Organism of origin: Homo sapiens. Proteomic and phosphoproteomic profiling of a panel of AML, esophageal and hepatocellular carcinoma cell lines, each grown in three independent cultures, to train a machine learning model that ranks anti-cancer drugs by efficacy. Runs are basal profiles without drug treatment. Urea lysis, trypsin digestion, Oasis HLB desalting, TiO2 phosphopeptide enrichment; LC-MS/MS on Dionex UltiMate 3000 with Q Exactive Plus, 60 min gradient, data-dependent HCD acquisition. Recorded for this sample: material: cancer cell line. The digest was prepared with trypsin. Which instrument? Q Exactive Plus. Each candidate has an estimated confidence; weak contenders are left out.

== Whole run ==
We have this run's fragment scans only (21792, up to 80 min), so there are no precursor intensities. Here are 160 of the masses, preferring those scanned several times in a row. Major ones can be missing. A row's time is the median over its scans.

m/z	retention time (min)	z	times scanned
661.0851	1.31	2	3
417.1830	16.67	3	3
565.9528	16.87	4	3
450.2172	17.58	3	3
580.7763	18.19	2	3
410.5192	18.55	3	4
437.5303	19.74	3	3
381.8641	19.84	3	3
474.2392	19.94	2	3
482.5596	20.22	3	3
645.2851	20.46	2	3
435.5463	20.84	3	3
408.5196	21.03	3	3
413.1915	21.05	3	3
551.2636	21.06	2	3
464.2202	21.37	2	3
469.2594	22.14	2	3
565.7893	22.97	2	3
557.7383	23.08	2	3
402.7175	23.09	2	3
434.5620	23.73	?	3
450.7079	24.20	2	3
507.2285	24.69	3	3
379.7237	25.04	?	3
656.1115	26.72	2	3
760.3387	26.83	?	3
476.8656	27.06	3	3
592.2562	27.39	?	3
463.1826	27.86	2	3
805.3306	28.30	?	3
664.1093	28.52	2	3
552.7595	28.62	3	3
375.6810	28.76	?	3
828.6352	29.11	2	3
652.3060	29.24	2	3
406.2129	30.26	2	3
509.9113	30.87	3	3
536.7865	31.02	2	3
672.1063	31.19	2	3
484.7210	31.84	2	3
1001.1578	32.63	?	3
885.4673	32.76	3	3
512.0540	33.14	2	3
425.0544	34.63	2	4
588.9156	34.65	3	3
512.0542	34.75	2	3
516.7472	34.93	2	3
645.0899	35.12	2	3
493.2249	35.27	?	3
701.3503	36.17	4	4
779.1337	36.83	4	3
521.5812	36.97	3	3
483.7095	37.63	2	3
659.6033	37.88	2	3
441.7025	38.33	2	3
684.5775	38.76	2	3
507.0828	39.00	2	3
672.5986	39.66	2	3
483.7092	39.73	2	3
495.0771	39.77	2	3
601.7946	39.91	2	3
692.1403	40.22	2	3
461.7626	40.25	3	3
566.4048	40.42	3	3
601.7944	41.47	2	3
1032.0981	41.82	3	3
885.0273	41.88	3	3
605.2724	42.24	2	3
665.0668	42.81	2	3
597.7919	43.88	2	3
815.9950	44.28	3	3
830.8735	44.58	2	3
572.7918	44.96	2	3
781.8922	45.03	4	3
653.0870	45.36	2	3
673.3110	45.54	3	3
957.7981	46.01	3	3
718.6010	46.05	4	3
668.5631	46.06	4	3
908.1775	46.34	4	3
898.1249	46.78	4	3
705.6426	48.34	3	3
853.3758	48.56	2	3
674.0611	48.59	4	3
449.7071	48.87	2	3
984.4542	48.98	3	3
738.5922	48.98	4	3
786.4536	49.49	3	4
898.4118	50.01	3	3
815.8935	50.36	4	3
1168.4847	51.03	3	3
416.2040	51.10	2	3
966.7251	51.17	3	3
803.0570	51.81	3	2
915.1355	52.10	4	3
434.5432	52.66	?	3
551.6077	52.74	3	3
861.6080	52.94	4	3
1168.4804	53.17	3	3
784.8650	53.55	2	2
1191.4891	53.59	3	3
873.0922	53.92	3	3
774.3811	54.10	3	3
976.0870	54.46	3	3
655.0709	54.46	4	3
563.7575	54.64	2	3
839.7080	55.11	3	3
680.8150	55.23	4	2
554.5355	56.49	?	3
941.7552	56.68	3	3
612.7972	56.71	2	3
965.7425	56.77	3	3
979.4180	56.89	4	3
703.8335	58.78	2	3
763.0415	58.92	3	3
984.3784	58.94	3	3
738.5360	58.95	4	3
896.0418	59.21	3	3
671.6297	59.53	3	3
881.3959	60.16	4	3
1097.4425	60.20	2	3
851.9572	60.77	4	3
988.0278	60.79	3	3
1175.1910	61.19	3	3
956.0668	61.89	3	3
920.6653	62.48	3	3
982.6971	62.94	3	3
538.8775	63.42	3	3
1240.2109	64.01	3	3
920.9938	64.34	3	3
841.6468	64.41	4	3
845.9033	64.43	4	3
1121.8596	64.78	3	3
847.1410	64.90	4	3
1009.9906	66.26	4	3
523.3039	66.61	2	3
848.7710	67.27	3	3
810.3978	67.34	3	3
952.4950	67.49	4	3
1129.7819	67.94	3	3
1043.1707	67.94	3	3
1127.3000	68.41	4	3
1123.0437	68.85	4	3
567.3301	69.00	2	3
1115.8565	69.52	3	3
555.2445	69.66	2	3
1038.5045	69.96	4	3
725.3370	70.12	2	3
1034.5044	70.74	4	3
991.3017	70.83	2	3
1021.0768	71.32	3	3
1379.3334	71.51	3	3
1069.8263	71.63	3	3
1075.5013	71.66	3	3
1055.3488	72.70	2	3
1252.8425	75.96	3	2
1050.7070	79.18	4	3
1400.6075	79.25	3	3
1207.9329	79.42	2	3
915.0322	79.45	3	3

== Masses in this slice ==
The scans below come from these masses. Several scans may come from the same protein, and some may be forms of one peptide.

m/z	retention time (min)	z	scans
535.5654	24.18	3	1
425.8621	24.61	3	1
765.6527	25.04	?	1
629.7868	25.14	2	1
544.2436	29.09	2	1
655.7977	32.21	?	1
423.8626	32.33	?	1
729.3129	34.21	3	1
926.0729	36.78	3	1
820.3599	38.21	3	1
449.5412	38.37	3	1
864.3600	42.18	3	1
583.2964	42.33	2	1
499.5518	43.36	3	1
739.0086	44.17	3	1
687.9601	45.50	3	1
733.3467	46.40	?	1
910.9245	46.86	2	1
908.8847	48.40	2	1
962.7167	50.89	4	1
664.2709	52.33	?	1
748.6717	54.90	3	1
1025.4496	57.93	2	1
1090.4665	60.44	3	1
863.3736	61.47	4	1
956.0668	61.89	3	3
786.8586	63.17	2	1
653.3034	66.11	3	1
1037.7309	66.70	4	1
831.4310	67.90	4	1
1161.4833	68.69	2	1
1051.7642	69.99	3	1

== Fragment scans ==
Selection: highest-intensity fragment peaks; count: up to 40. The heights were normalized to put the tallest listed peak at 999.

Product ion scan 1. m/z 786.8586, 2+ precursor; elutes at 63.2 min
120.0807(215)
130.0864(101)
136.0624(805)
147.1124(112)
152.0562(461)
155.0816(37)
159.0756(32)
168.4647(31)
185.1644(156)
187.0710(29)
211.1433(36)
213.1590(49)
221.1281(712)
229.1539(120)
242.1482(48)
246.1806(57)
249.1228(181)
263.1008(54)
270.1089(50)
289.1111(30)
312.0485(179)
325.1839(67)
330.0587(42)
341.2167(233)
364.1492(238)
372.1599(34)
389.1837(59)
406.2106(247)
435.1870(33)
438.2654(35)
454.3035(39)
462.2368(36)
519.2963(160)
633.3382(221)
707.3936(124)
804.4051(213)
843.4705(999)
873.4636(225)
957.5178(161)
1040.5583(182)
Ions assigned:
147.1124,y1 +K
246.1806,y2 +V
406.2106,y3 +C(+57.02)
519.2963,y4 +L
633.3382,y5 +N
843.4705,y7 +PL
957.5178,y8 +N
249.1228,b2 +TF
364.1492,b3 +D
435.1870,b4 +A
130.0864,y1-NH3
229.1539,y2-NH3
389.1837,y3-NH3
1040.5583,y9-H3PO4
221.1281,a2
159.0756,int DA-CO
187.0710,int DA
211.1433,int PL
263.1008,int FD
325.1839,int NPL
341.2167,int LNL
120.0807,immonium F
Candidate peptides:
* TFDAT(+79.97)NPLNLC(+57.02)VK (confident, 99%)

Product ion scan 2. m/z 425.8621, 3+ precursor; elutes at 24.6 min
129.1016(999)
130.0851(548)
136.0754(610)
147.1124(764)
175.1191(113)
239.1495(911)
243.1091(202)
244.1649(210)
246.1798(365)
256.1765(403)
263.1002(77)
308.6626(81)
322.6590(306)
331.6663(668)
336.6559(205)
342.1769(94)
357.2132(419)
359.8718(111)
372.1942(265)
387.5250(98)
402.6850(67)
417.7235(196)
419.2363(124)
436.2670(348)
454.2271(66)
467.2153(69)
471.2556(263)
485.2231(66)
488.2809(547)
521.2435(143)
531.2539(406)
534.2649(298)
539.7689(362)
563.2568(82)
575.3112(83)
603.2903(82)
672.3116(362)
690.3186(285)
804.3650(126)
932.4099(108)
Ions assigned:
147.1124,y1 +K
246.1798,y2 +V
488.2809,y4 +NQ
575.3112,y5 +S
256.1765,b2 +VR
419.2363,b3 +Y
534.2649,b4 +D
129.1016,y1-H2O
130.0851,y1-NH3
357.2132,y3-NH3
471.2556,y4-NH3
539.7689,y9-H3PO4 2+
239.1495,b2-NH3
603.2903,b5-H3PO4
690.3186,b6-H3PO4
804.3650,b7-H3PO4
402.6850,b7-H3PO4 2+
932.4099,b8-H3PO4
243.1091,int NQ
342.1769,int NQV
136.0754,immonium Y
Candidate peptides:
* VRYDS(+79.97)SNQVK (fairly confident, 95%)

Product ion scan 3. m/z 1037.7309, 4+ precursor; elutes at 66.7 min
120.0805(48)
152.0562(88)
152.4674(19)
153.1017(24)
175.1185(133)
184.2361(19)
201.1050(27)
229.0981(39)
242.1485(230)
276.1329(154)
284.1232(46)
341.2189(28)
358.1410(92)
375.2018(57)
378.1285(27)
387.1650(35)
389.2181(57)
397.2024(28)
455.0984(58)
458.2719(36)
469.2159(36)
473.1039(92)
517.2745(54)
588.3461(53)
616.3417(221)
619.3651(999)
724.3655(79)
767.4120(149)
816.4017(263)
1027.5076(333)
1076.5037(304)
Ions assigned:
175.1185,y1 +R
619.3651,y5
469.2159,y7 2+ +HT(+79.97)
724.3655,y12 2+
816.4017,y14 2+ +PS
1076.5037,y18 2+
242.1485,b2 +LQ
389.2181,b3 +F
517.2745,b4 +Q
616.3417,b5 +V
767.4120,y14-H3PO4 2+
1027.5076,y18-H3PO4 2+
588.3461,a5
201.1050,int PM-CO
229.0981,int PM
276.1329,int QF
284.1232,int PEG
358.1410,int PME
375.2018,int FQV
120.0805,immonium F
Candidate peptides:
* LQFQVPEGLC(+57.02)ASS(+79.97)PTLTSPMEYPSPVNSLHT(+79.97)PPLHR (doubtful, 20%)
* LQFQVPEGLC(+57.02)ASSPTLTS(+79.97)PMEYPSPVNSLHT(+79.97)PPLHR (doubtful, 20%)
* LQFQVPEGLC(+57.02)ASS(+79.97)PTLTSPMEYPSPVNS(+79.97)LHTPPLHR (doubtful, 10%)
* LQFQVPEGLC(+57.02)ASSPTLTS(+79.97)PMEYPSPVNS(+79.97)LHTPPLHR (doubtful, 10%)
Same sequence; the site is what is uncertain.

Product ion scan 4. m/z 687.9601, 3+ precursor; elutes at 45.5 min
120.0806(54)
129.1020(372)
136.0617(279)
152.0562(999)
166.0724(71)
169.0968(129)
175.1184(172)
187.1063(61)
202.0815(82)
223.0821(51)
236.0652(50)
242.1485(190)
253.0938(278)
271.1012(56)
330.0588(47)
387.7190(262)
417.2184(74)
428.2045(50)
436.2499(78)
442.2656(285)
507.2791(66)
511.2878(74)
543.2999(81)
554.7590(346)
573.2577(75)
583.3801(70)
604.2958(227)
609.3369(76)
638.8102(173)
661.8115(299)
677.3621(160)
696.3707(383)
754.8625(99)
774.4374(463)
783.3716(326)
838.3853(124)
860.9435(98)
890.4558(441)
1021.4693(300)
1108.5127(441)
Ions assigned:
175.1184,y1 +R
609.3369,y5
696.3707,y6 +S
417.2184,y7 2+ +H
890.4558,y8 +G
1021.4693,y9 +M
1108.5127,y10 +S
554.7590,y10 2+
604.2958,y11 2+ +V
661.8115,y12 2+ +D
754.8625,y14 2+ +SV
783.3716,y15 2+ +G
202.0815,b2 +NS
838.3853,y16-H2O 2+
271.1012,b3-H3PO4
169.0968,int SV-H2O
187.1063,int SV
120.0806,immonium F
Candidate peptides:
* NSS(+79.97)QGSVDVSMGHSSFISR (fairly confident, 85%)
* NS(+79.97)SQGSVDVSMGHSSFISR (doubtful, 10%)
Same sequence; the site is what is uncertain.

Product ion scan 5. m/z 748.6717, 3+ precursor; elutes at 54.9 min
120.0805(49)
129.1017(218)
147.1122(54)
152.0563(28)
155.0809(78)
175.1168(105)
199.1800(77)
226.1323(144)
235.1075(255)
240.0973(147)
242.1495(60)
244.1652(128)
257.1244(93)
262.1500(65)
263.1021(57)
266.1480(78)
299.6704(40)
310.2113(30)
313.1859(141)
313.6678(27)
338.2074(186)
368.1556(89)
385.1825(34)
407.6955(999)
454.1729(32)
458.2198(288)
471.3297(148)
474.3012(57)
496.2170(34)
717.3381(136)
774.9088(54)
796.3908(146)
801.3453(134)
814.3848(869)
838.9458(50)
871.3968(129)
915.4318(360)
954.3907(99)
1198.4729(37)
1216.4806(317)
Ions assigned:
175.1168,y1 +R
262.1500,y2 +S
474.3012,y4 +LV
717.3381,y5 +Y(+79.97)
814.3848,y6 +P
407.6955,y6 2+
915.4318,y7 +T
458.2198,y7 2+
263.1021,b2 +DF
801.3453,b8
1216.4806,b12
1198.4729,b12-H2O
235.1075,a2
454.1729,int PY(+79.97)L
120.0805,immonium F
Candidate peptides:
* DFGSASHVADNDITPY(+79.97)LVSR (fairly confident, 90%)

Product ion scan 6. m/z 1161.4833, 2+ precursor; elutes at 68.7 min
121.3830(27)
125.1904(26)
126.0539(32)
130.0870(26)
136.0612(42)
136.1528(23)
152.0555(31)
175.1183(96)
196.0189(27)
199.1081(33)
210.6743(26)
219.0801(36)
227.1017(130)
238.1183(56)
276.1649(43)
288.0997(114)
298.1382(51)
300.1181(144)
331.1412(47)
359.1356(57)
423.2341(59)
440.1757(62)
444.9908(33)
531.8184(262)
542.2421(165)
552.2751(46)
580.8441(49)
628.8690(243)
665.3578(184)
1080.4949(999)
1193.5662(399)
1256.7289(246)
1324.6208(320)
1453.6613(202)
Ions assigned:
175.1183,y1 +R
276.1649,y2 +T
423.2341,y3 +F
552.2751,y4 +E
665.3578,y5 +L
1080.4949,y9
1193.5662,y10 +I
1324.6208,y11 +M
1453.6613,y12 +E
219.0801,b2 +SM
288.0997,b3-H3PO4
359.1356,b4-H3PO4
300.1181,int PSD
542.2421,int PSDLE
Candidate peptides:
* SMS(+79.97)APSDLEMIGNEDLEFTR (leaning, 70%)
* SMSAPS(+79.97)DLEMIGNEDLEFTR (doubtful, 25%)
Same sequence; the site is what is uncertain.

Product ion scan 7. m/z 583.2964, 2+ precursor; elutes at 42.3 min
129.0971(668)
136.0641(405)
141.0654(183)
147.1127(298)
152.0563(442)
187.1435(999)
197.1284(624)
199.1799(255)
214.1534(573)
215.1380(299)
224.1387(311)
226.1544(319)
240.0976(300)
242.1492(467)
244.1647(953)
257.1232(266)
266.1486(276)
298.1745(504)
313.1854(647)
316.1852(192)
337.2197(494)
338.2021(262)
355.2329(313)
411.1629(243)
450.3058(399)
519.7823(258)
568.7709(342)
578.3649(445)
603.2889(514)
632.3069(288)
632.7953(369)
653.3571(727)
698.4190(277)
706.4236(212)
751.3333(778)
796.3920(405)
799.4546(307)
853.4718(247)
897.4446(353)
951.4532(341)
Ions assigned:
147.1127,y1 +K
244.1647,y2 +P
411.1629,y3 +S(+79.97)
751.3333,y7
951.4532,y9 +TV
215.1380,b2 +TI
316.1852,b3 +T
226.1544,y2-H2O
313.1854,y3-H3PO4
653.3571,y7-H3PO4
853.4718,y9-H3PO4
197.1284,b2-H2O
298.1745,b3-H2O
187.1435,a2
Candidate peptides:
* TITVPVSGS(+79.97)PK (fairly confident, 95%)

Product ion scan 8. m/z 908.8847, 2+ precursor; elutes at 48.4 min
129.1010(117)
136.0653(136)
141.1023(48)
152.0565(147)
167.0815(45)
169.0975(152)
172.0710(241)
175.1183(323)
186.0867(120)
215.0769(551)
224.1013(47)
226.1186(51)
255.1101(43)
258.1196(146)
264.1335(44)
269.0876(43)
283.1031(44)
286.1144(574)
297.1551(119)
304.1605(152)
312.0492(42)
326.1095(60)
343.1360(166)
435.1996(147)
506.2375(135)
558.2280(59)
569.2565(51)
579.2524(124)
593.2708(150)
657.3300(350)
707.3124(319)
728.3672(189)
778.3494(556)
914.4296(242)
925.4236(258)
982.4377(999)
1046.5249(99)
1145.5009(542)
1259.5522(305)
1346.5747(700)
Ions assigned:
175.1183,y1 +R
304.1605,y2 +E
435.1996,y3 +M
506.2375,y4 +A
593.2708,y5 +S
707.3124,y6 +N
778.3494,y7 +A
925.4236,y8 +F
982.4377,y9 +G
1145.5009,y10 +Y
1259.5522,y11 +N
1346.5747,y12 +S
215.0769,b2 +(+43.01)-GN
286.1144,b3 +A
343.1360,b4 +G
558.2280,b6 +QS
269.0876,b3-NH3
326.1095,b4-NH3
258.1196,a3
186.0867,int NA
Candidate peptides:
* (+43.01)-GNAGQSNYGFANSAMER (fairly confident, 85%)

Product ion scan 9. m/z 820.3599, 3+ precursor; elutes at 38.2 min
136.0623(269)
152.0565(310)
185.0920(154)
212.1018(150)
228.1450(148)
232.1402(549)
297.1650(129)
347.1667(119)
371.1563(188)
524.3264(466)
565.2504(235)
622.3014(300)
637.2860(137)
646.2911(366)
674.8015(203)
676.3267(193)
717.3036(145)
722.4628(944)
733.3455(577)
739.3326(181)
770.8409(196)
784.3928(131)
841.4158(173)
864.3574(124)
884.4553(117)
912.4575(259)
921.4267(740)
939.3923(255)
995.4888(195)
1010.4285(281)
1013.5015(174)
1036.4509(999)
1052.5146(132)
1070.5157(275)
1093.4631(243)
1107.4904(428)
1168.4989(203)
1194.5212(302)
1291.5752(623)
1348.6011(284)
Ions assigned:
232.1402,y2 +GR
347.1667,y3 +D
676.3267,y6 +SEL
733.3455,y7 +G
921.4267,y9 +TS
1036.4509,y10 +D
1107.4904,y11 +A
1194.5212,y12 +S
1291.5752,y13 +P
646.2911,y13 2+
1348.6011,y14 +G
674.8015,y14 2+
228.1450,b2 +RA
565.2504,b5 +S(+79.97)GL
939.3923,b9
1010.4285,b10 +A
1168.4989,b12 +TG
637.2860,y13-H2O 2+
297.1650,b3-H3PO4
784.3928,b8-H3PO4
864.3574,b8-H2O
841.4158,b9-H3PO4
912.4575,b10-H3PO4
1013.5015,b11-H3PO4
1093.4631,b11-H2O
1070.5157,b12-H3PO4
185.0920,int PS
371.1563,int PSAD
Candidate peptides:
* RAS(+79.97)GLSTEGATGPSADTSGSELDGR (fairly confident, 90%)
* RASGLS(+79.97)TEGATGPSADTSGSELDGR (doubtful, 5%)
Same sequence; the site is what is uncertain.

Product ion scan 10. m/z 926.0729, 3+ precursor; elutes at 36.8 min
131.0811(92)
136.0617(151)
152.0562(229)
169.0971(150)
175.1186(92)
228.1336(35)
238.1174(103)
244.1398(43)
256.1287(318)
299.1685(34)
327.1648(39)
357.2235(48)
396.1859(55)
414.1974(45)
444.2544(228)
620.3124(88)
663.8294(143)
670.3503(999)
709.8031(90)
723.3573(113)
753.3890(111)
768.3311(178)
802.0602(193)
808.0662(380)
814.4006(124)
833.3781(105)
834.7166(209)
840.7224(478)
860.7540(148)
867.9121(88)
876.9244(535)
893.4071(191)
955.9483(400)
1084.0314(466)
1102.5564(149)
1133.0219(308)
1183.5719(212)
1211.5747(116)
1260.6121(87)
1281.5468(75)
Ions assigned:
175.1186,y1 +R
768.3311,y6
256.1287,b3 +SAP
327.1648,b4 +A
414.1974,b5 +S
833.3781,b9
1102.5564,b12 +GVL
1260.6121,b14 +SA
244.1398,y2-H3PO4
357.2235,y3-H3PO4
444.2544,y4-H3PO4
670.3503,y6-H3PO4
1281.5468,y12-H3PO4
709.8031,y13-H3PO4 2+
1133.0219,y22-H3PO4 2+
238.1174,b3-H2O
396.1859,b5-H2O
955.9483,b21-H3PO4 2+
131.0811,a2
228.1336,a3
299.1685,a4
893.4071,p-H3PO4 3+
169.0971,int AP
Candidate peptides:
* SAPASPNHAGVLSAHSSGAQT(+79.97)PESLS(+79.97)R (tentative, 60%)
* SAPASPNHAGVLSAHS(+79.97)SGAQTPESLS(+79.97)R (doubtful, 15%)
* SAPASPNHAGVLSAHSS(+79.97)GAQTPESLS(+79.97)R (doubtful, 10%)
Same sequence; the site is what is uncertain.

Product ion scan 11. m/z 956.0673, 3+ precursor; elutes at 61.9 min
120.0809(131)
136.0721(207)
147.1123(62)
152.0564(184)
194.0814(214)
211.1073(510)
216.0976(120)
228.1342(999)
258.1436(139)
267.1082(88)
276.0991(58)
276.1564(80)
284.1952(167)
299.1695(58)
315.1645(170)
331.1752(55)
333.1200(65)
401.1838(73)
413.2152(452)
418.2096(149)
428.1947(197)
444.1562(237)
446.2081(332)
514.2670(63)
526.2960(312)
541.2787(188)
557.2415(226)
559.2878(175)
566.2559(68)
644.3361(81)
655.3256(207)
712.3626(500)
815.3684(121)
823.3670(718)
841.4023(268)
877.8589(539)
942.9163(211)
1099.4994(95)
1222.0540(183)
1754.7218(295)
Ions assigned:
147.1123,y1 +K
276.1564,y2 +E
413.2152,y3 +H
526.2960,y4 +I
712.3626,y6 +GE
841.4023,y7 +E
1099.4994,y9 +EE
228.1342,b2 +VQ
315.1645,b3 +S
258.1436,y2-H2O
211.1073,b2-NH3
655.3256,b7-H2O
216.0976,int QS
267.1082,int HE
276.0991,int SGM
284.1952,int GLI
299.1695,int LQG
333.1200,int SGMG
Candidate peptides:
* VQSGMGLILQGYES(+79.97)GS(+79.97)EEEGEIHEK (doubtful, 35%)
* VQSGMGLILQGY(+79.97)ESGS(+79.97)EEEGEIHEK (doubtful, 20%)
* VQSGMGLILQGY(+79.97)ES(+79.97)GSEEEGEIHEK (doubtful, 20%)
* VQS(+79.97)GMGLILQGYES(+79.97)GSEEEGEIHEK (doubtful, 5%)
Same sequence; the site is what is uncertain.

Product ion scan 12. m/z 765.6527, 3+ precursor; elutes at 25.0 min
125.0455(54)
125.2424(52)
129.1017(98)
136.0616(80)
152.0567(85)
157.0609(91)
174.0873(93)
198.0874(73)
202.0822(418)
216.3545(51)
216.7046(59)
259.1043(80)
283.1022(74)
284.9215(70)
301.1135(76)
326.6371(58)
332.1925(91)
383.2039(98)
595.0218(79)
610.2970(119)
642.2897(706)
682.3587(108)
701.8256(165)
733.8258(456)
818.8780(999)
Ions assigned:
332.1925,y3 +ANK
642.2897,y12 2+
202.0822,b2 +NS
259.1043,b3 +G
129.1017,y1-H2O
610.2970,y12-CH4SO 2+
733.8258,y15-H3PO4 2+
818.8780,y17-H3PO4 2+
174.0873,a2
Candidate peptides:
* NSGSSQGLGGS(+79.97)PGSHSHTTM(+15.99)ANK (leaning, 80%)

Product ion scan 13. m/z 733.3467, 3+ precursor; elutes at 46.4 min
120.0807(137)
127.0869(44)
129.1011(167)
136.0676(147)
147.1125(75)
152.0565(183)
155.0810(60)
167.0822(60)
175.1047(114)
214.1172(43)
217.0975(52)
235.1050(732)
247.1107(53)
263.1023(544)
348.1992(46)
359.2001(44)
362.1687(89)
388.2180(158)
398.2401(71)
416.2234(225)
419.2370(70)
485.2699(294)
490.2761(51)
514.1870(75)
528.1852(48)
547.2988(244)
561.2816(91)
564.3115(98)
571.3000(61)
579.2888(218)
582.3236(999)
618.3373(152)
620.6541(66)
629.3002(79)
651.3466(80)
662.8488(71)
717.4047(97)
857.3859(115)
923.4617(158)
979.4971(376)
Ions assigned:
147.1125,y1 +K
388.2180,y4 +PGS
485.2699,y5 +P
582.3236,y6 +P
263.1023,b2 +DF
362.1687,b3 +V
979.4971,b9
857.3859,b16 2+
129.1011,y1-H2O
564.3115,y6-H2O
651.3466,y7-H3PO4
923.4617,y10-H3PO4
561.2816,y12-H3PO4 2+
235.1050,a2
127.0869,int PG-CO
155.0810,int PG
419.2370,int APHL
547.2988,int PHLAQ
120.0807,immonium F
Candidate peptides:
* DFVAPHLAQPTGSQS(+79.97)PPPGSK (fairly confident, 85%)
* DFVAPHLAQPTGS(+79.97)QSPPPGSK (doubtful, 5%)
Same sequence; the site is what is uncertain.

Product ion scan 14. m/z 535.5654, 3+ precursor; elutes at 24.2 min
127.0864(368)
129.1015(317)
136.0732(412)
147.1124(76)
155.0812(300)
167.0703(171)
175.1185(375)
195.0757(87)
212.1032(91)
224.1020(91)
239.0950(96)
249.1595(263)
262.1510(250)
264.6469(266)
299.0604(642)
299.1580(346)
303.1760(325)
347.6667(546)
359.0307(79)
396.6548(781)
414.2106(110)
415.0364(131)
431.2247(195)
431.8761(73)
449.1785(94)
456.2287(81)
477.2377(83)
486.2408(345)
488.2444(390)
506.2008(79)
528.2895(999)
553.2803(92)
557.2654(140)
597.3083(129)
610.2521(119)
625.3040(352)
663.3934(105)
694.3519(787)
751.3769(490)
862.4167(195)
Ions assigned:
175.1185,y1 +R
303.1760,y3 +GA
528.2895,y5 +PQ
264.6469,y5 2+
155.0812,b2 +GP
212.1032,b3 +G
414.2106,y4-NH3
597.3083,y6-H3PO4
299.1580,y6-H3PO4 2+
694.3519,y7-H3PO4
751.3769,y8-H3PO4
610.2521,b8-H2O
127.0864,a2
Candidate peptides:
* GPGGSQGSQGPS(+79.97)PQGAR (confident, 99%)

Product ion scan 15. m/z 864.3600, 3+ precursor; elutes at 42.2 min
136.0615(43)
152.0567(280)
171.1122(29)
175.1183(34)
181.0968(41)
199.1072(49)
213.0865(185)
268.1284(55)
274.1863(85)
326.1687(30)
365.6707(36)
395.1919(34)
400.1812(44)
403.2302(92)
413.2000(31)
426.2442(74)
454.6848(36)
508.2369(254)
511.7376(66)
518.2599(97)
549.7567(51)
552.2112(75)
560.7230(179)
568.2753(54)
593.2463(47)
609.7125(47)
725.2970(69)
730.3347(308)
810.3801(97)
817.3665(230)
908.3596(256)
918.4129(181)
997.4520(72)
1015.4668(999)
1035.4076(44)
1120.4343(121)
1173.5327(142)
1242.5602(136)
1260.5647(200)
Ions assigned:
175.1183,y1 +R
274.1863,y2 +V
403.2302,y3 +E
518.2599,y4 +D
730.3347,y6 +PD
365.6707,y6 2+
817.3665,y7 +S
918.4129,y8 +T
1015.4668,y9 +P
508.2369,y9 2+
1173.5327,y11 +GT
1260.5647,y12 +S
725.2970,b6
609.7125,b10 2+
400.1812,y7-H2O 2+
997.4520,y9-H2O
549.7567,y10-H2O 2+
1242.5602,y12-H2O
426.2442,b4-H3PO4
593.2463,b5-H2O
908.3596,b8-H3PO4
454.6848,b8-H3PO4 2+
1120.4343,b10-H3PO4
560.7230,b10-H3PO4 2+
171.1122,int TP-CO
181.0968,int TP-H2O
199.1072,int TP
213.0865,int PD
326.1687,int PDI
413.2000,int PDIS
Candidate peptides:
* SRS(+79.97)LSNS(+79.97)NPDISGTPTSPDDEVR (tentative, 45%)
* S(+79.97)RSLSNS(+79.97)NPDISGTPTSPDDEVR (doubtful, 15%)
* SRS(+79.97)LS(+79.97)NSNPDISGTPTSPDDEVR (doubtful, 15%)
* S(+79.97)RSLS(+79.97)NSNPDISGTPTSPDDEVR (doubtful, 10%)
Same sequence; the site is what is uncertain.

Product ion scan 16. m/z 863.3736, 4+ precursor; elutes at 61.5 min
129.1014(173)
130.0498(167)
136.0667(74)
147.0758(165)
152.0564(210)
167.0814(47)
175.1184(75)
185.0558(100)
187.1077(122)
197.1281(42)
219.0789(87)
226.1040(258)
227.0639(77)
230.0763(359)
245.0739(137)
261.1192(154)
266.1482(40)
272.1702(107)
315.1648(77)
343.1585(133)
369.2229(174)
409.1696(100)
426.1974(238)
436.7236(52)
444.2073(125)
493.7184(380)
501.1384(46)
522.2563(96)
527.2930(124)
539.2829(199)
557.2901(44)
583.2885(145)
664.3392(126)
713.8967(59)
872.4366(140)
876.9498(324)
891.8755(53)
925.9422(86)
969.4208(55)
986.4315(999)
Ions assigned: no assignments
Candidate peptides: not identified

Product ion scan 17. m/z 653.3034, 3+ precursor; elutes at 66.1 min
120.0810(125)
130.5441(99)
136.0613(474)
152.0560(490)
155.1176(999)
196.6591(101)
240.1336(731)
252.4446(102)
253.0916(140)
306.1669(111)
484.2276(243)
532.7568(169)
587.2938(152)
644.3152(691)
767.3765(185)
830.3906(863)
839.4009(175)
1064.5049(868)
Ions assigned:
587.2938,y4
644.3152,y5 +G
830.3906,y6 +W
484.2276,y7 2+ +H
1064.5049,y8 +P
532.7568,y8 2+
767.3765,y12 2+
839.4009,y14 2+ +GS
240.1336,b3-H3PO4
253.0916,a2
Candidate peptides:
* S(+79.97)IGSLLENPHWGPWER (confident, 98%)

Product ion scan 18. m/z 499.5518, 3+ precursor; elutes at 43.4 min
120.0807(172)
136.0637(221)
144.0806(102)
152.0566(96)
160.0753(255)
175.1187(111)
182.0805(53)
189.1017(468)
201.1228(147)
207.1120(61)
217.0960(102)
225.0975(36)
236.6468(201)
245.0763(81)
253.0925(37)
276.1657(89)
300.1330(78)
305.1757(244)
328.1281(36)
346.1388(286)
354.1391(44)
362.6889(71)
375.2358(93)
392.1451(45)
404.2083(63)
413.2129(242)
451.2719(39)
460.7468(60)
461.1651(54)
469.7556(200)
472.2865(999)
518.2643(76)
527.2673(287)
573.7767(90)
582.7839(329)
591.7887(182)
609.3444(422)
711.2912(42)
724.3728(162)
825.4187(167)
Ions assigned:
175.1187,y1 +R
276.1657,y2 +T
375.2358,y3 +V
472.2865,y4 +P
236.6468,y4 2+
609.3444,y5 +H
305.1757,y5 2+
724.3728,y6 +D
362.6889,y6 2+
825.4187,y7 +T
413.2129,y7 2+
469.7556,y8 2+ +L
527.2673,y9 2+ +D
591.7887,y10 2+ +E
404.2083,y7-H2O 2+
460.7468,y8-H2O 2+
518.2643,y9-H2O 2+
582.7839,y10-H2O 2+
217.0960,b2-H3PO4
346.1388,b3-H3PO4
461.1651,b4-H3PO4
201.1228,int VT
225.0975,int DH-CO
245.0763,int ED
253.0925,int DH
354.1391,int TDH
392.1451,int FED
120.0807,immonium F
Candidate peptides:
* S(+79.97)FEDLTDHPVTR (confident, 99%)

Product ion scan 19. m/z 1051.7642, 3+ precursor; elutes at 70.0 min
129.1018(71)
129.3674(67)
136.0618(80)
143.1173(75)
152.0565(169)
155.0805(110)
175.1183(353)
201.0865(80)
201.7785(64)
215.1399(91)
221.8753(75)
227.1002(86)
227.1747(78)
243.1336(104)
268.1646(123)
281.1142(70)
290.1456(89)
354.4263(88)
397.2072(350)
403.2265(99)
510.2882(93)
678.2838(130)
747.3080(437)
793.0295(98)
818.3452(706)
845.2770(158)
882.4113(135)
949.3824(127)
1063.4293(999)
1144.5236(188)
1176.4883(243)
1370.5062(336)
Ions assigned:
175.1183,y1 +R
290.1456,y2 +D
403.2265,y3 +L
678.2838,y5 +C(+57.02)D
845.2770,y6 +S(+79.97)
1370.5062,b13
747.3080,y6-H3PO4
818.3452,y7-H3PO4
949.3824,y8-H3PO4
155.0805,int PG
215.1399,int TI
227.1747,int IL
243.1336,int LE
268.1646,int PGL
397.2072,int PGLE
510.2882,int PGLEI
Candidate peptides:
* HTSS(+79.97)TDGTITSSDPGLEILNMAS(+79.97)C(+57.02)DLDR (doubtful, 20%)
* HTS(+79.97)STDGTITSSDPGLEILNMAS(+79.97)C(+57.02)DLDR (doubtful, 20%)
* HT(+79.97)SSTDGTITSSDPGLEILNMAS(+79.97)C(+57.02)DLDR (doubtful, 10%)
* HTSSTDGT(+79.97)ITSSDPGLEILNMAS(+79.97)C(+57.02)DLDR (doubtful, 10%)
Same sequence; the site is what is uncertain.

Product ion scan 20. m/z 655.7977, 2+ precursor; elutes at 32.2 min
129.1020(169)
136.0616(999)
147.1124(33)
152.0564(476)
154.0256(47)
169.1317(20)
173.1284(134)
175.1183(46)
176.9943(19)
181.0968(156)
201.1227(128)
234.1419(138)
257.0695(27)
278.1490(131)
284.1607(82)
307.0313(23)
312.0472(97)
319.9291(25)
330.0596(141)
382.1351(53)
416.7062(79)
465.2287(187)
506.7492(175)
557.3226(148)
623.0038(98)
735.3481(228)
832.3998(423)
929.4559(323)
Ions assigned:
147.1124,y1 +K
234.1419,y2 +S
735.3481,y7
832.3998,y8 +P
416.7062,y8 2+
929.4559,y9 +P
465.2287,y9 2+
201.1227,b2 +SL
382.1351,b3 +T(+79.97)
129.1020,y1-H2O
506.7492,y10-H3PO4 2+
284.1607,b3-H3PO4
173.1284,a2
Candidate peptides:
* SLT(+79.97)PPPSSTESK (confident, 99%)

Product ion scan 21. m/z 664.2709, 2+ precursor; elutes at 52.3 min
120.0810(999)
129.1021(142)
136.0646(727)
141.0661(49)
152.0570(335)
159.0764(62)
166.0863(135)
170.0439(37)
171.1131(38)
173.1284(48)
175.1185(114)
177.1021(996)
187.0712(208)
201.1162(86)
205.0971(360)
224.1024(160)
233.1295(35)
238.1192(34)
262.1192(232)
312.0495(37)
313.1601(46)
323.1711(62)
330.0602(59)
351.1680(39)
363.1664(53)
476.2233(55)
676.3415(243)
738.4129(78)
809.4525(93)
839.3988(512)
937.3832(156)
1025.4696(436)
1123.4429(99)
Ions assigned:
166.0863,y1 +F
937.3832,y7
1123.4429,y9 +GE
205.0971,b2 +GF
262.1192,b3 +G
676.3415,y6-H3PO4
839.3988,y7-H3PO4
1025.4696,y9-H3PO4
177.1021,a2
159.0764,int GE-CO
187.0712,int GE
120.0810,immonium F
Candidate peptides:
* GFGEYSRS(+79.97)PTF (leaning, 80%)
* GFGEYS(+79.97)RSPTF (doubtful, 10%)
* GFGEYSRSPT(+79.97)F (doubtful, 10%)
Same sequence; the site is what is uncertain.

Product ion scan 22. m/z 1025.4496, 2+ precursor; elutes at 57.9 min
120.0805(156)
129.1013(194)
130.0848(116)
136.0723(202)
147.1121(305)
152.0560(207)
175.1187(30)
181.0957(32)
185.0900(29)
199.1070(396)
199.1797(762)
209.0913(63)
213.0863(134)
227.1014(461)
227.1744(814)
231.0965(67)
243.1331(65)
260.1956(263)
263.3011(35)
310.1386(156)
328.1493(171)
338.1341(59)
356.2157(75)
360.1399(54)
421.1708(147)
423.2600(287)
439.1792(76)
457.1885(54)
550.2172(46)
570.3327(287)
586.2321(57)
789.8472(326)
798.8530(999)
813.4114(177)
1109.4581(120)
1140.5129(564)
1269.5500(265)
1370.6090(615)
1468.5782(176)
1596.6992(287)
Ions assigned:
147.1121,y1 +K
260.1956,y2 +I
423.2600,y3 +Y
570.3327,y4 +F
813.4114,y6 +NE
1109.4581,y8 +S(+79.97)E
1468.5782,y11 +TEE
227.1744,b2 +IL
356.2157,b3 +E
129.1013,y1-H2O
130.0848,y1-NH3
1140.5129,y9-H3PO4
1269.5500,y10-H3PO4
1370.6090,y11-H3PO4
1596.6992,y13-H3PO4
798.8530,y13-H3PO4 2+
199.1797,a2
199.1070,int EP-CO
209.0913,int EP-H2O
213.0863,int ET-H2O
227.1014,int EP
231.0965,int ET
243.1331,int LE
310.1386,int PET-H2O
328.1493,int PET
360.1399,int ETE
457.1885,int EPET
586.2321,int PETEE
120.0805,immonium F
Candidate peptides:
* ILEPETEES(+79.97)ENEFYIK (confident, 99%)

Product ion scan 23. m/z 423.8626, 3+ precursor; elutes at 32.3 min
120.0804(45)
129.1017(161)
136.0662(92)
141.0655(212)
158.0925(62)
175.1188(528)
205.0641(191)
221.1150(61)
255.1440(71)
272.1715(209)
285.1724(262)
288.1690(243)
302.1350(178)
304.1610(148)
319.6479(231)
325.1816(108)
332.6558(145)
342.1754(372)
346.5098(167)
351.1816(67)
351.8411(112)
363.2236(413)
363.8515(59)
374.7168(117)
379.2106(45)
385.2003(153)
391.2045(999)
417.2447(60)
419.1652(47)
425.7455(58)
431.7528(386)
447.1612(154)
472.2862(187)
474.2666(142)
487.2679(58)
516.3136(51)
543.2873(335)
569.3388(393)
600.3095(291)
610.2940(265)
Ions assigned:
175.1188,y1 +R
272.1715,y2 +P
472.2862,y4 +SL
569.3388,y5 +P
285.1724,y5 2+
363.2236,y6 2+ +R
431.7528,y7 2+ +H
288.1690,y7 3+
158.0925,y1-NH3
255.1440,y2-NH3
487.2679,y8-H2O 2+
447.1612,b4-H3PO4
302.1350,b5-H3PO4 2+
391.2045,p-H3PO4 3+
Candidate peptides:
* (-17.03)-QS(+79.97)EHRPSLPR (confident, 99%)

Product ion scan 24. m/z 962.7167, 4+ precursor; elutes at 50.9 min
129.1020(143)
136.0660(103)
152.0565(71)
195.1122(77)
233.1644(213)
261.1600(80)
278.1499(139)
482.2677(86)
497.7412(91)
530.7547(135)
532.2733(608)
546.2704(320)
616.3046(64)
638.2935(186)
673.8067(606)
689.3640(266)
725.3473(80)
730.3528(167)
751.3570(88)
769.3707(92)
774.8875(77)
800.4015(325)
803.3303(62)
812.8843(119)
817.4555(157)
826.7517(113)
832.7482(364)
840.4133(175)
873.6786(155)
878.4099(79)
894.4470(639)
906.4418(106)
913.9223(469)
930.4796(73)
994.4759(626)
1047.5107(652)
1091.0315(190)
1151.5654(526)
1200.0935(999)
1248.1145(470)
Ions assigned:
278.1499,y2 +MK
689.3640,y6
817.4555,y7 +K
725.3473,y14 2+
774.8875,y15 2+ +V
894.4470,y18 2+ +PAA
1151.5654,y24 2+
1200.0935,y25 2+ +P
800.4015,y25 3+
832.7482,y26 3+ +P
261.1600,b2 +IF
129.1020,y1-H2O
616.3046,y12-NH3 2+
233.1644,a2
Candidate peptides:
* IFPPETSASVAAT(+79.97)PPPSTASAPAAVNSSASADKPLSNMK (doubtful, 30%)
* IFPPETSAS(+79.97)VAATPPPSTASAPAAVNSSASADKPLSNMK (doubtful, 25%)
* IFPPETS(+79.97)ASVAATPPPSTASAPAAVNSSASADKPLSNMK (doubtful, 20%)
* IFPPET(+79.97)SASVAATPPPSTASAPAAVNSSASADKPLSNMK (doubtful, 10%)
Same sequence; the site is what is uncertain.

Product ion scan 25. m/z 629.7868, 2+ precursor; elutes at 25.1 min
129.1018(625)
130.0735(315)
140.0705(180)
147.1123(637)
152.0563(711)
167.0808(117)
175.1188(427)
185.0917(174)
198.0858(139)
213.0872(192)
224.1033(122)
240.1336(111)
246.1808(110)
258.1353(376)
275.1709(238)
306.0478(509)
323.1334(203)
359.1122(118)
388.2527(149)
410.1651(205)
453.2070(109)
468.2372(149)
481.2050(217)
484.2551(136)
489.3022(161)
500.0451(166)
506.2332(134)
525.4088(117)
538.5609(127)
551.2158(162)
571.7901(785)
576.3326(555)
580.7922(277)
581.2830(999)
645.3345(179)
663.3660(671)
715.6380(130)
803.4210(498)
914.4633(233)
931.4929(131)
Ions assigned:
147.1123,y1 +K
275.1709,y2 +Q
388.2527,y3 +L
489.3022,y4 +T
576.3326,y5 +S
663.3660,y6 +S
129.1018,y1-H2O
803.4210,y8-H3PO4
506.2332,y9-H2O 2+
213.0872,b2-NH3
580.7922,p-H3PO4 2+
Candidate peptides:
* QTQS(+79.97)ASSTLQK (confident, 99%)

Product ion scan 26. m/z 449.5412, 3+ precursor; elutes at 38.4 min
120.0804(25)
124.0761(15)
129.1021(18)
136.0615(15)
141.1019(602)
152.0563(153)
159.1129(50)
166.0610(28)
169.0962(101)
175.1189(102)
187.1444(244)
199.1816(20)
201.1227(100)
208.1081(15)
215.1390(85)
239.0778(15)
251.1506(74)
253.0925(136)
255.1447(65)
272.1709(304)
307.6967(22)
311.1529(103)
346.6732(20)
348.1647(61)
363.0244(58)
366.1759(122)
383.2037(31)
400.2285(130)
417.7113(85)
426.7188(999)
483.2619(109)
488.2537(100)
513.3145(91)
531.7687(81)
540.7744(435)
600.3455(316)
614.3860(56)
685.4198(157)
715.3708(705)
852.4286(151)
Ions assigned:
175.1189,y1 +R
272.1709,y2 +P
400.2285,y3 +Q
513.3145,y4 +I
600.3455,y5 +S
715.3708,y6 +D
852.4286,y7 +H
426.7188,y7 2+
483.2619,y8 2+ +I
540.7744,y9 2+ +D
255.1447,y2-NH3
383.2037,y3-NH3
417.7113,y7-H2O 2+
531.7687,y9-H2O 2+
169.0962,b2-H3PO4
239.0778,a2
201.1227,int SI
251.1506,int IH
253.0925,int HD
366.1759,int DIH
Candidate peptides:
* S(+79.97)VDIHDSIQPR (confident, 99%)

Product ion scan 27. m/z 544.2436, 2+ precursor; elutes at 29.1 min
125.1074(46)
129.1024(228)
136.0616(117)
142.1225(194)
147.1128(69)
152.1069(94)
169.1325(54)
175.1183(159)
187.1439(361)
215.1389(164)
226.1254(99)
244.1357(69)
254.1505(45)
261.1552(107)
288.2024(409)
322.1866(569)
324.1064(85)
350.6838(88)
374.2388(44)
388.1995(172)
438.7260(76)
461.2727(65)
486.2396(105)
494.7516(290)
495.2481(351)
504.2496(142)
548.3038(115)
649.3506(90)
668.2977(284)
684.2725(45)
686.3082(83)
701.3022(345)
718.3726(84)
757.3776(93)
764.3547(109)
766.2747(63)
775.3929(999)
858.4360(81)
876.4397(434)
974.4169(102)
Ions assigned: no assignments
Candidate peptides: unidentified

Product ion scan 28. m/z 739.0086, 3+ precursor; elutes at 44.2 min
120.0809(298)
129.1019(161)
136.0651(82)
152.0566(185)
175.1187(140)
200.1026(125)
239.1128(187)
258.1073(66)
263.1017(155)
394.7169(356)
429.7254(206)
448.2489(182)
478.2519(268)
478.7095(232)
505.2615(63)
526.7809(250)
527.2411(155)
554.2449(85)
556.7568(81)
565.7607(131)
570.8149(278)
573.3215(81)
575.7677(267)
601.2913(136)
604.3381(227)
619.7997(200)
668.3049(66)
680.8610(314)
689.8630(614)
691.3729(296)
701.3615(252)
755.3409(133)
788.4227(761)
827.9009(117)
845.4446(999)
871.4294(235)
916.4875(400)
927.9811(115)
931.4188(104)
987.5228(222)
Ions assigned:
175.1187,y1 +R
448.2489,y4 +SVS
604.3381,y6 +GV
691.3729,y7 +S
788.4227,y8 +P
394.7169,y8 2+
845.4446,y9 +G
916.4875,y10 +A
987.5228,y11 +A
263.1017,b2 +FD
871.4294,y19-H3PO4 2+
927.9811,y20-H3PO4 2+
931.4188,b9-H3PO4
565.7607,b11-H3PO4 2+
601.2913,b12-H3PO4 2+
200.1026,int AQ
258.1073,int GEA
120.0809,immonium F
Candidate peptides:
* FDLSGS(+79.97)RGEAQAAGPSGVSVSR (leaning, 70%)
* FDLS(+79.97)GSRGEAQAAGPSGVSVSR (doubtful, 25%)
Same sequence; the site is what is uncertain.

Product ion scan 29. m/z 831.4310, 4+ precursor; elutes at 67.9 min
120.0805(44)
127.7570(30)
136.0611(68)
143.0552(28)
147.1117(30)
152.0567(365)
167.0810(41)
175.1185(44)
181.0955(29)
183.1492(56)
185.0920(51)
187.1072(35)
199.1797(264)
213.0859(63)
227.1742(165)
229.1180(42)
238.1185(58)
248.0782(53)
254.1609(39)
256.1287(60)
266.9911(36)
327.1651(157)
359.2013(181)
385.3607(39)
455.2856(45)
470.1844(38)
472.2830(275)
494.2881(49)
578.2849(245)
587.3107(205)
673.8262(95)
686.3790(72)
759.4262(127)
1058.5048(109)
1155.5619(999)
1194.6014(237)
Ions assigned:
175.1185,y1 +R
359.2013,y3 +PS
472.2830,y4 +L
587.3107,y5 +D
686.3790,y6 +V
1058.5048,y10
1155.5619,y11 +P
578.2849,y11 2+
254.1609,b2 +RP
673.8262,b12 2+
759.4262,b15-H3PO4 2+
167.0810,int PS-H2O
185.0920,int PS
199.1797,int IL-CO
213.0859,int PD
227.1742,int IL
229.1180,int EV
238.1185,int PSA-H2O
256.1287,int PSA
327.1651,int PSAA
470.1844,int PDEGA
Candidate peptides:
* RPLS(+79.97)ASLGQLNEVGLPSAAILPDEGAVDLPSR (tentative, 45%)
* RPLSAS(+79.97)LGQLNEVGLPSAAILPDEGAVDLPSR (tentative, 40%)
Same sequence; the site is what is uncertain.

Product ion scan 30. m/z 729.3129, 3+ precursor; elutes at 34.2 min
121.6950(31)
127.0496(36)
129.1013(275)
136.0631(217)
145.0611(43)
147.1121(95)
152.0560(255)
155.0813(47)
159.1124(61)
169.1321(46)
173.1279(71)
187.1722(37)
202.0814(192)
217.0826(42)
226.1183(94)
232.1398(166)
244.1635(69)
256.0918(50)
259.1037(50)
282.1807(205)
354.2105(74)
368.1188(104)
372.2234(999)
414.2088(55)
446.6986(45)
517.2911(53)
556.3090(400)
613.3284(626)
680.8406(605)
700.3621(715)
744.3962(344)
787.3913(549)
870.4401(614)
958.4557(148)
Ions assigned:
147.1121,y1 +K
372.2234,y4 +PGA
556.3090,y6 +PS
613.3284,y7 +G
700.3621,y8 +S
787.3913,y9 +S
958.4557,y11 +GN
129.1013,y1-H2O
354.2105,y4-H2O
282.1807,b3-H2O
173.1279,a2
127.0496,int SG-H2O
145.0611,int SG
155.0813,int GP
202.0814,int SN
217.0826,int DT
226.1183,int PGA
259.1037,int GNS
Candidate peptides:
* LSVSSNDTQES(+79.97)GNSSGPSPGAK (doubtful, 30%)
* LS(+79.97)VSSNDTQESGNSSGPSPGAK (doubtful, 20%)
* LSVSS(+79.97)NDTQESGNSSGPSPGAK (doubtful, 15%)
* LSVS(+79.97)SNDTQESGNSSGPSPGAK (doubtful, 10%)
Same sequence; the site is what is uncertain.

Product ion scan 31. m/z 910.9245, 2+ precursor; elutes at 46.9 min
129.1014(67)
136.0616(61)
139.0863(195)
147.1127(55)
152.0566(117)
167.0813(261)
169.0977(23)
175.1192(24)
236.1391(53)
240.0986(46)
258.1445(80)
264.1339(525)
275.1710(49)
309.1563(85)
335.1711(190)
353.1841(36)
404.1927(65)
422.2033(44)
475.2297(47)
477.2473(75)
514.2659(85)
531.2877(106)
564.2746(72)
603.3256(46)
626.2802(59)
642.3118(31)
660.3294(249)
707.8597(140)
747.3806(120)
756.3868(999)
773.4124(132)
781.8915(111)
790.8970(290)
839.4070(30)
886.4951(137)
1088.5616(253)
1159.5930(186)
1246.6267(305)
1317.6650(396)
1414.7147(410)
Ions assigned:
147.1127,y1 +K
275.1710,y2 +Q
531.2877,y4 +QQ
660.3294,y5 +E
773.4124,y6 +I
886.4951,y7 +L
1088.5616,y9 +SD
1159.5930,y10 +A
1246.6267,y11 +S
1317.6650,y12 +A
1414.7147,y13 +P
707.8597,y13 2+
756.3868,y14 2+ +P
129.1014,y1-H2O
258.1445,y2-NH3
514.2659,y4-NH3
747.3806,y14-H2O 2+
790.8970,y15-H3PO4 2+
309.1563,b4-H3PO4
477.2473,b6-H3PO4
564.2746,b7-H3PO4
169.0977,int PA
353.1841,int PPAS
Candidate peptides:
* AAS(+79.97)PPASASDLIEQQQK (confident, 99%)

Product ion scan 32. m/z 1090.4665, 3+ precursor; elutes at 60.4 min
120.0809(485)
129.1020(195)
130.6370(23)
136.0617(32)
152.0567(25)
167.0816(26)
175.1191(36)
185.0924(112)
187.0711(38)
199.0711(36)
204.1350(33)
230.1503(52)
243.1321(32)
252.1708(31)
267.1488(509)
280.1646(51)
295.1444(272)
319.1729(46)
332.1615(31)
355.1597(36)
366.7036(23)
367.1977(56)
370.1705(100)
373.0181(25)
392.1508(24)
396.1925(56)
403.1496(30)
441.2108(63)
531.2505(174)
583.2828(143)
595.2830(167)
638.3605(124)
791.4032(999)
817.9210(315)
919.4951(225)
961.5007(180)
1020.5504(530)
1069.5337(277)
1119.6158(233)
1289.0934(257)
Ions assigned:
204.1350,y2 +GK
367.1977,y3 +Y
595.2830,y6 +GGN
791.4032,y8 +PV
919.4951,y9 +K
1020.5504,y10 +T
1119.6158,y11 +V
817.9210,y16 2+
961.5007,y19 2+ +SSL
1069.5337,y21 2+ +SE
295.1444,b2 +FF
396.1925,b3 +T
129.1020,y1-H2O
267.1488,a2
187.0711,int GE
230.1503,int TK
243.1321,int EL
120.0809,immonium F
Candidate peptides:
* FFTTGS(+79.97)DS(+79.97)ESESSLSGEELVTKPVGGNYGK (doubtful, 30%)
* FFTT(+79.97)GS(+79.97)DSESESSLSGEELVTKPVGGNYGK (doubtful, 25%)
* FFTT(+79.97)GSDS(+79.97)ESESSLSGEELVTKPVGGNYGK (doubtful, 15%)
Same sequence; the site is what is uncertain.

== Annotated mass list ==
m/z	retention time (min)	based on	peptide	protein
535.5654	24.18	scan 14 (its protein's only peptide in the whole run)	GPGGSQGSQGPS(+79.97)PQGAR	NSMCE3 (rests on one peptide)
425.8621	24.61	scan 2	VRYDS(+79.97)SNQVK	MBD3
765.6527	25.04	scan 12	NSGSSQGLGGS(+79.97)PGSHSHTTM(+15.99)ANK (uncertain)	SH3BP1 (or a close relative), if the peptide is right
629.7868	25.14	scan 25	QTQS(+79.97)ASSTLQK	MAP4K4
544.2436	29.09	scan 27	unknown	-
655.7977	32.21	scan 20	SLT(+79.97)PPPSSTESK	TCF20
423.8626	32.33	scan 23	(-17.03)-QS(+79.97)EHRPSLPR	IRAG2
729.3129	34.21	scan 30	LSVSSNDTQES(+79.97)GNSSGPSPGAK (only a guess)	ARFGEF1, if the peptide is right
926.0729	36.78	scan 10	SAPASPNHAGVLSAHSSGAQT(+79.97)PESLS(+79.97)R (site uncertain)	FOXK2
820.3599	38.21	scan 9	RAS(+79.97)GLSTEGATGPSADTSGSELDGR (site uncertain)	NET1
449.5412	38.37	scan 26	S(+79.97)VDIHDSIQPR	ARFGEF1
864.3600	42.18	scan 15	SRS(+79.97)LSNS(+79.97)NPDISGTPTSPDDEVR (site uncertain)	DOCK7
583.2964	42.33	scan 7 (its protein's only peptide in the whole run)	TITVPVSGS(+79.97)PK	EMSY (rests on one peptide)
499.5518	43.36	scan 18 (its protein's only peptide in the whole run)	S(+79.97)FEDLTDHPVTR	ADAM17 (rests on one peptide)
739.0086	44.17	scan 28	FDLSGS(+79.97)RGEAQAAGPSGVSVSR (site uncertain)	KBTBD11
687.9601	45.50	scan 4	NSS(+79.97)QGSVDVSMGHSSFISR (site uncertain)	FOXK2
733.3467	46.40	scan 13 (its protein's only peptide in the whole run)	DFVAPHLAQPTGSQS(+79.97)PPPGSK (site uncertain)	TBRG4 (rests on one peptide)
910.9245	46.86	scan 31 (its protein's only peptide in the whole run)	AAS(+79.97)PPASASDLIEQQQK	STRIP1 (rests on one peptide)
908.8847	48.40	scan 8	(+43.01)-GNAGQSNYGFANSAMER	FASN
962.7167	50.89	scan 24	IFPPETSASVAAT(+79.97)PPPSTASAPAAVNSSASADKPLSNMK (site uncertain)	PARP1
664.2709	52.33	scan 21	GFGEYSRS(+79.97)PTF (site uncertain)	ABRAXAS1
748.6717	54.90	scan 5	DFGSASHVADNDITPY(+79.97)LVSR	PRP4K
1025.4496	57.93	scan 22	ILEPETEES(+79.97)ENEFYIK	MIS18BP1
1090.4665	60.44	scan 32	FFTTGS(+79.97)DS(+79.97)ESESSLSGEELVTKPVGGNYGK (only a guess)	EIF3CL (or a close relative), if the peptide is right
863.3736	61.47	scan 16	unknown	-
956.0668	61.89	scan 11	VQSGMGLILQGYES(+79.97)GS(+79.97)EEEGEIHEK (site uncertain)	PRP4K
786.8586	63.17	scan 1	TFDAT(+79.97)NPLNLC(+57.02)VK	NEK9
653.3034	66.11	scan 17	S(+79.97)IGSLLENPHWGPWER	TCF20
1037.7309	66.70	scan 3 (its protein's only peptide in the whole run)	LQFQVPEGLC(+57.02)ASS(+79.97)PTLTSPMEYPSPVNSLHT(+79.97)PPLHR (only a guess)	PTK2B, if the peptide is right (rests on one peptide)
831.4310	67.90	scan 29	RPLS(+79.97)ASLGQLNEVGLPSAAILPDEGAVDLPSR (site uncertain)	RC3H1
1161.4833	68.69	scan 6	SMS(+79.97)APSDLEMIGNEDLEFTR (site uncertain)	HECTD4
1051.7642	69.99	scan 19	HTSS(+79.97)TDGTITSSDPGLEILNMAS(+79.97)C(+57.02)DLDR (only a guess)	IRAG2, if the peptide is right

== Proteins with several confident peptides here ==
- Scans 4 and 10: 2 peptides of Forkhead box protein K2 (FOXK2, Q01167). These scans cover residues 59-77 and 369-395 of its 660 residues.
- Scans 5 and 11: 2 peptides of Serine/threonine-protein kinase PRP4 homolog (PRP4K, Q13523). These scans cover residues 129-153 and 834-853 of its 1007 residues.
- Scans 17 and 20: 2 peptides of Transcription factor 20 (TCF20, Q9UGU0). These scans cover residues 807-822 and 1669-1680 of its 1960 residues.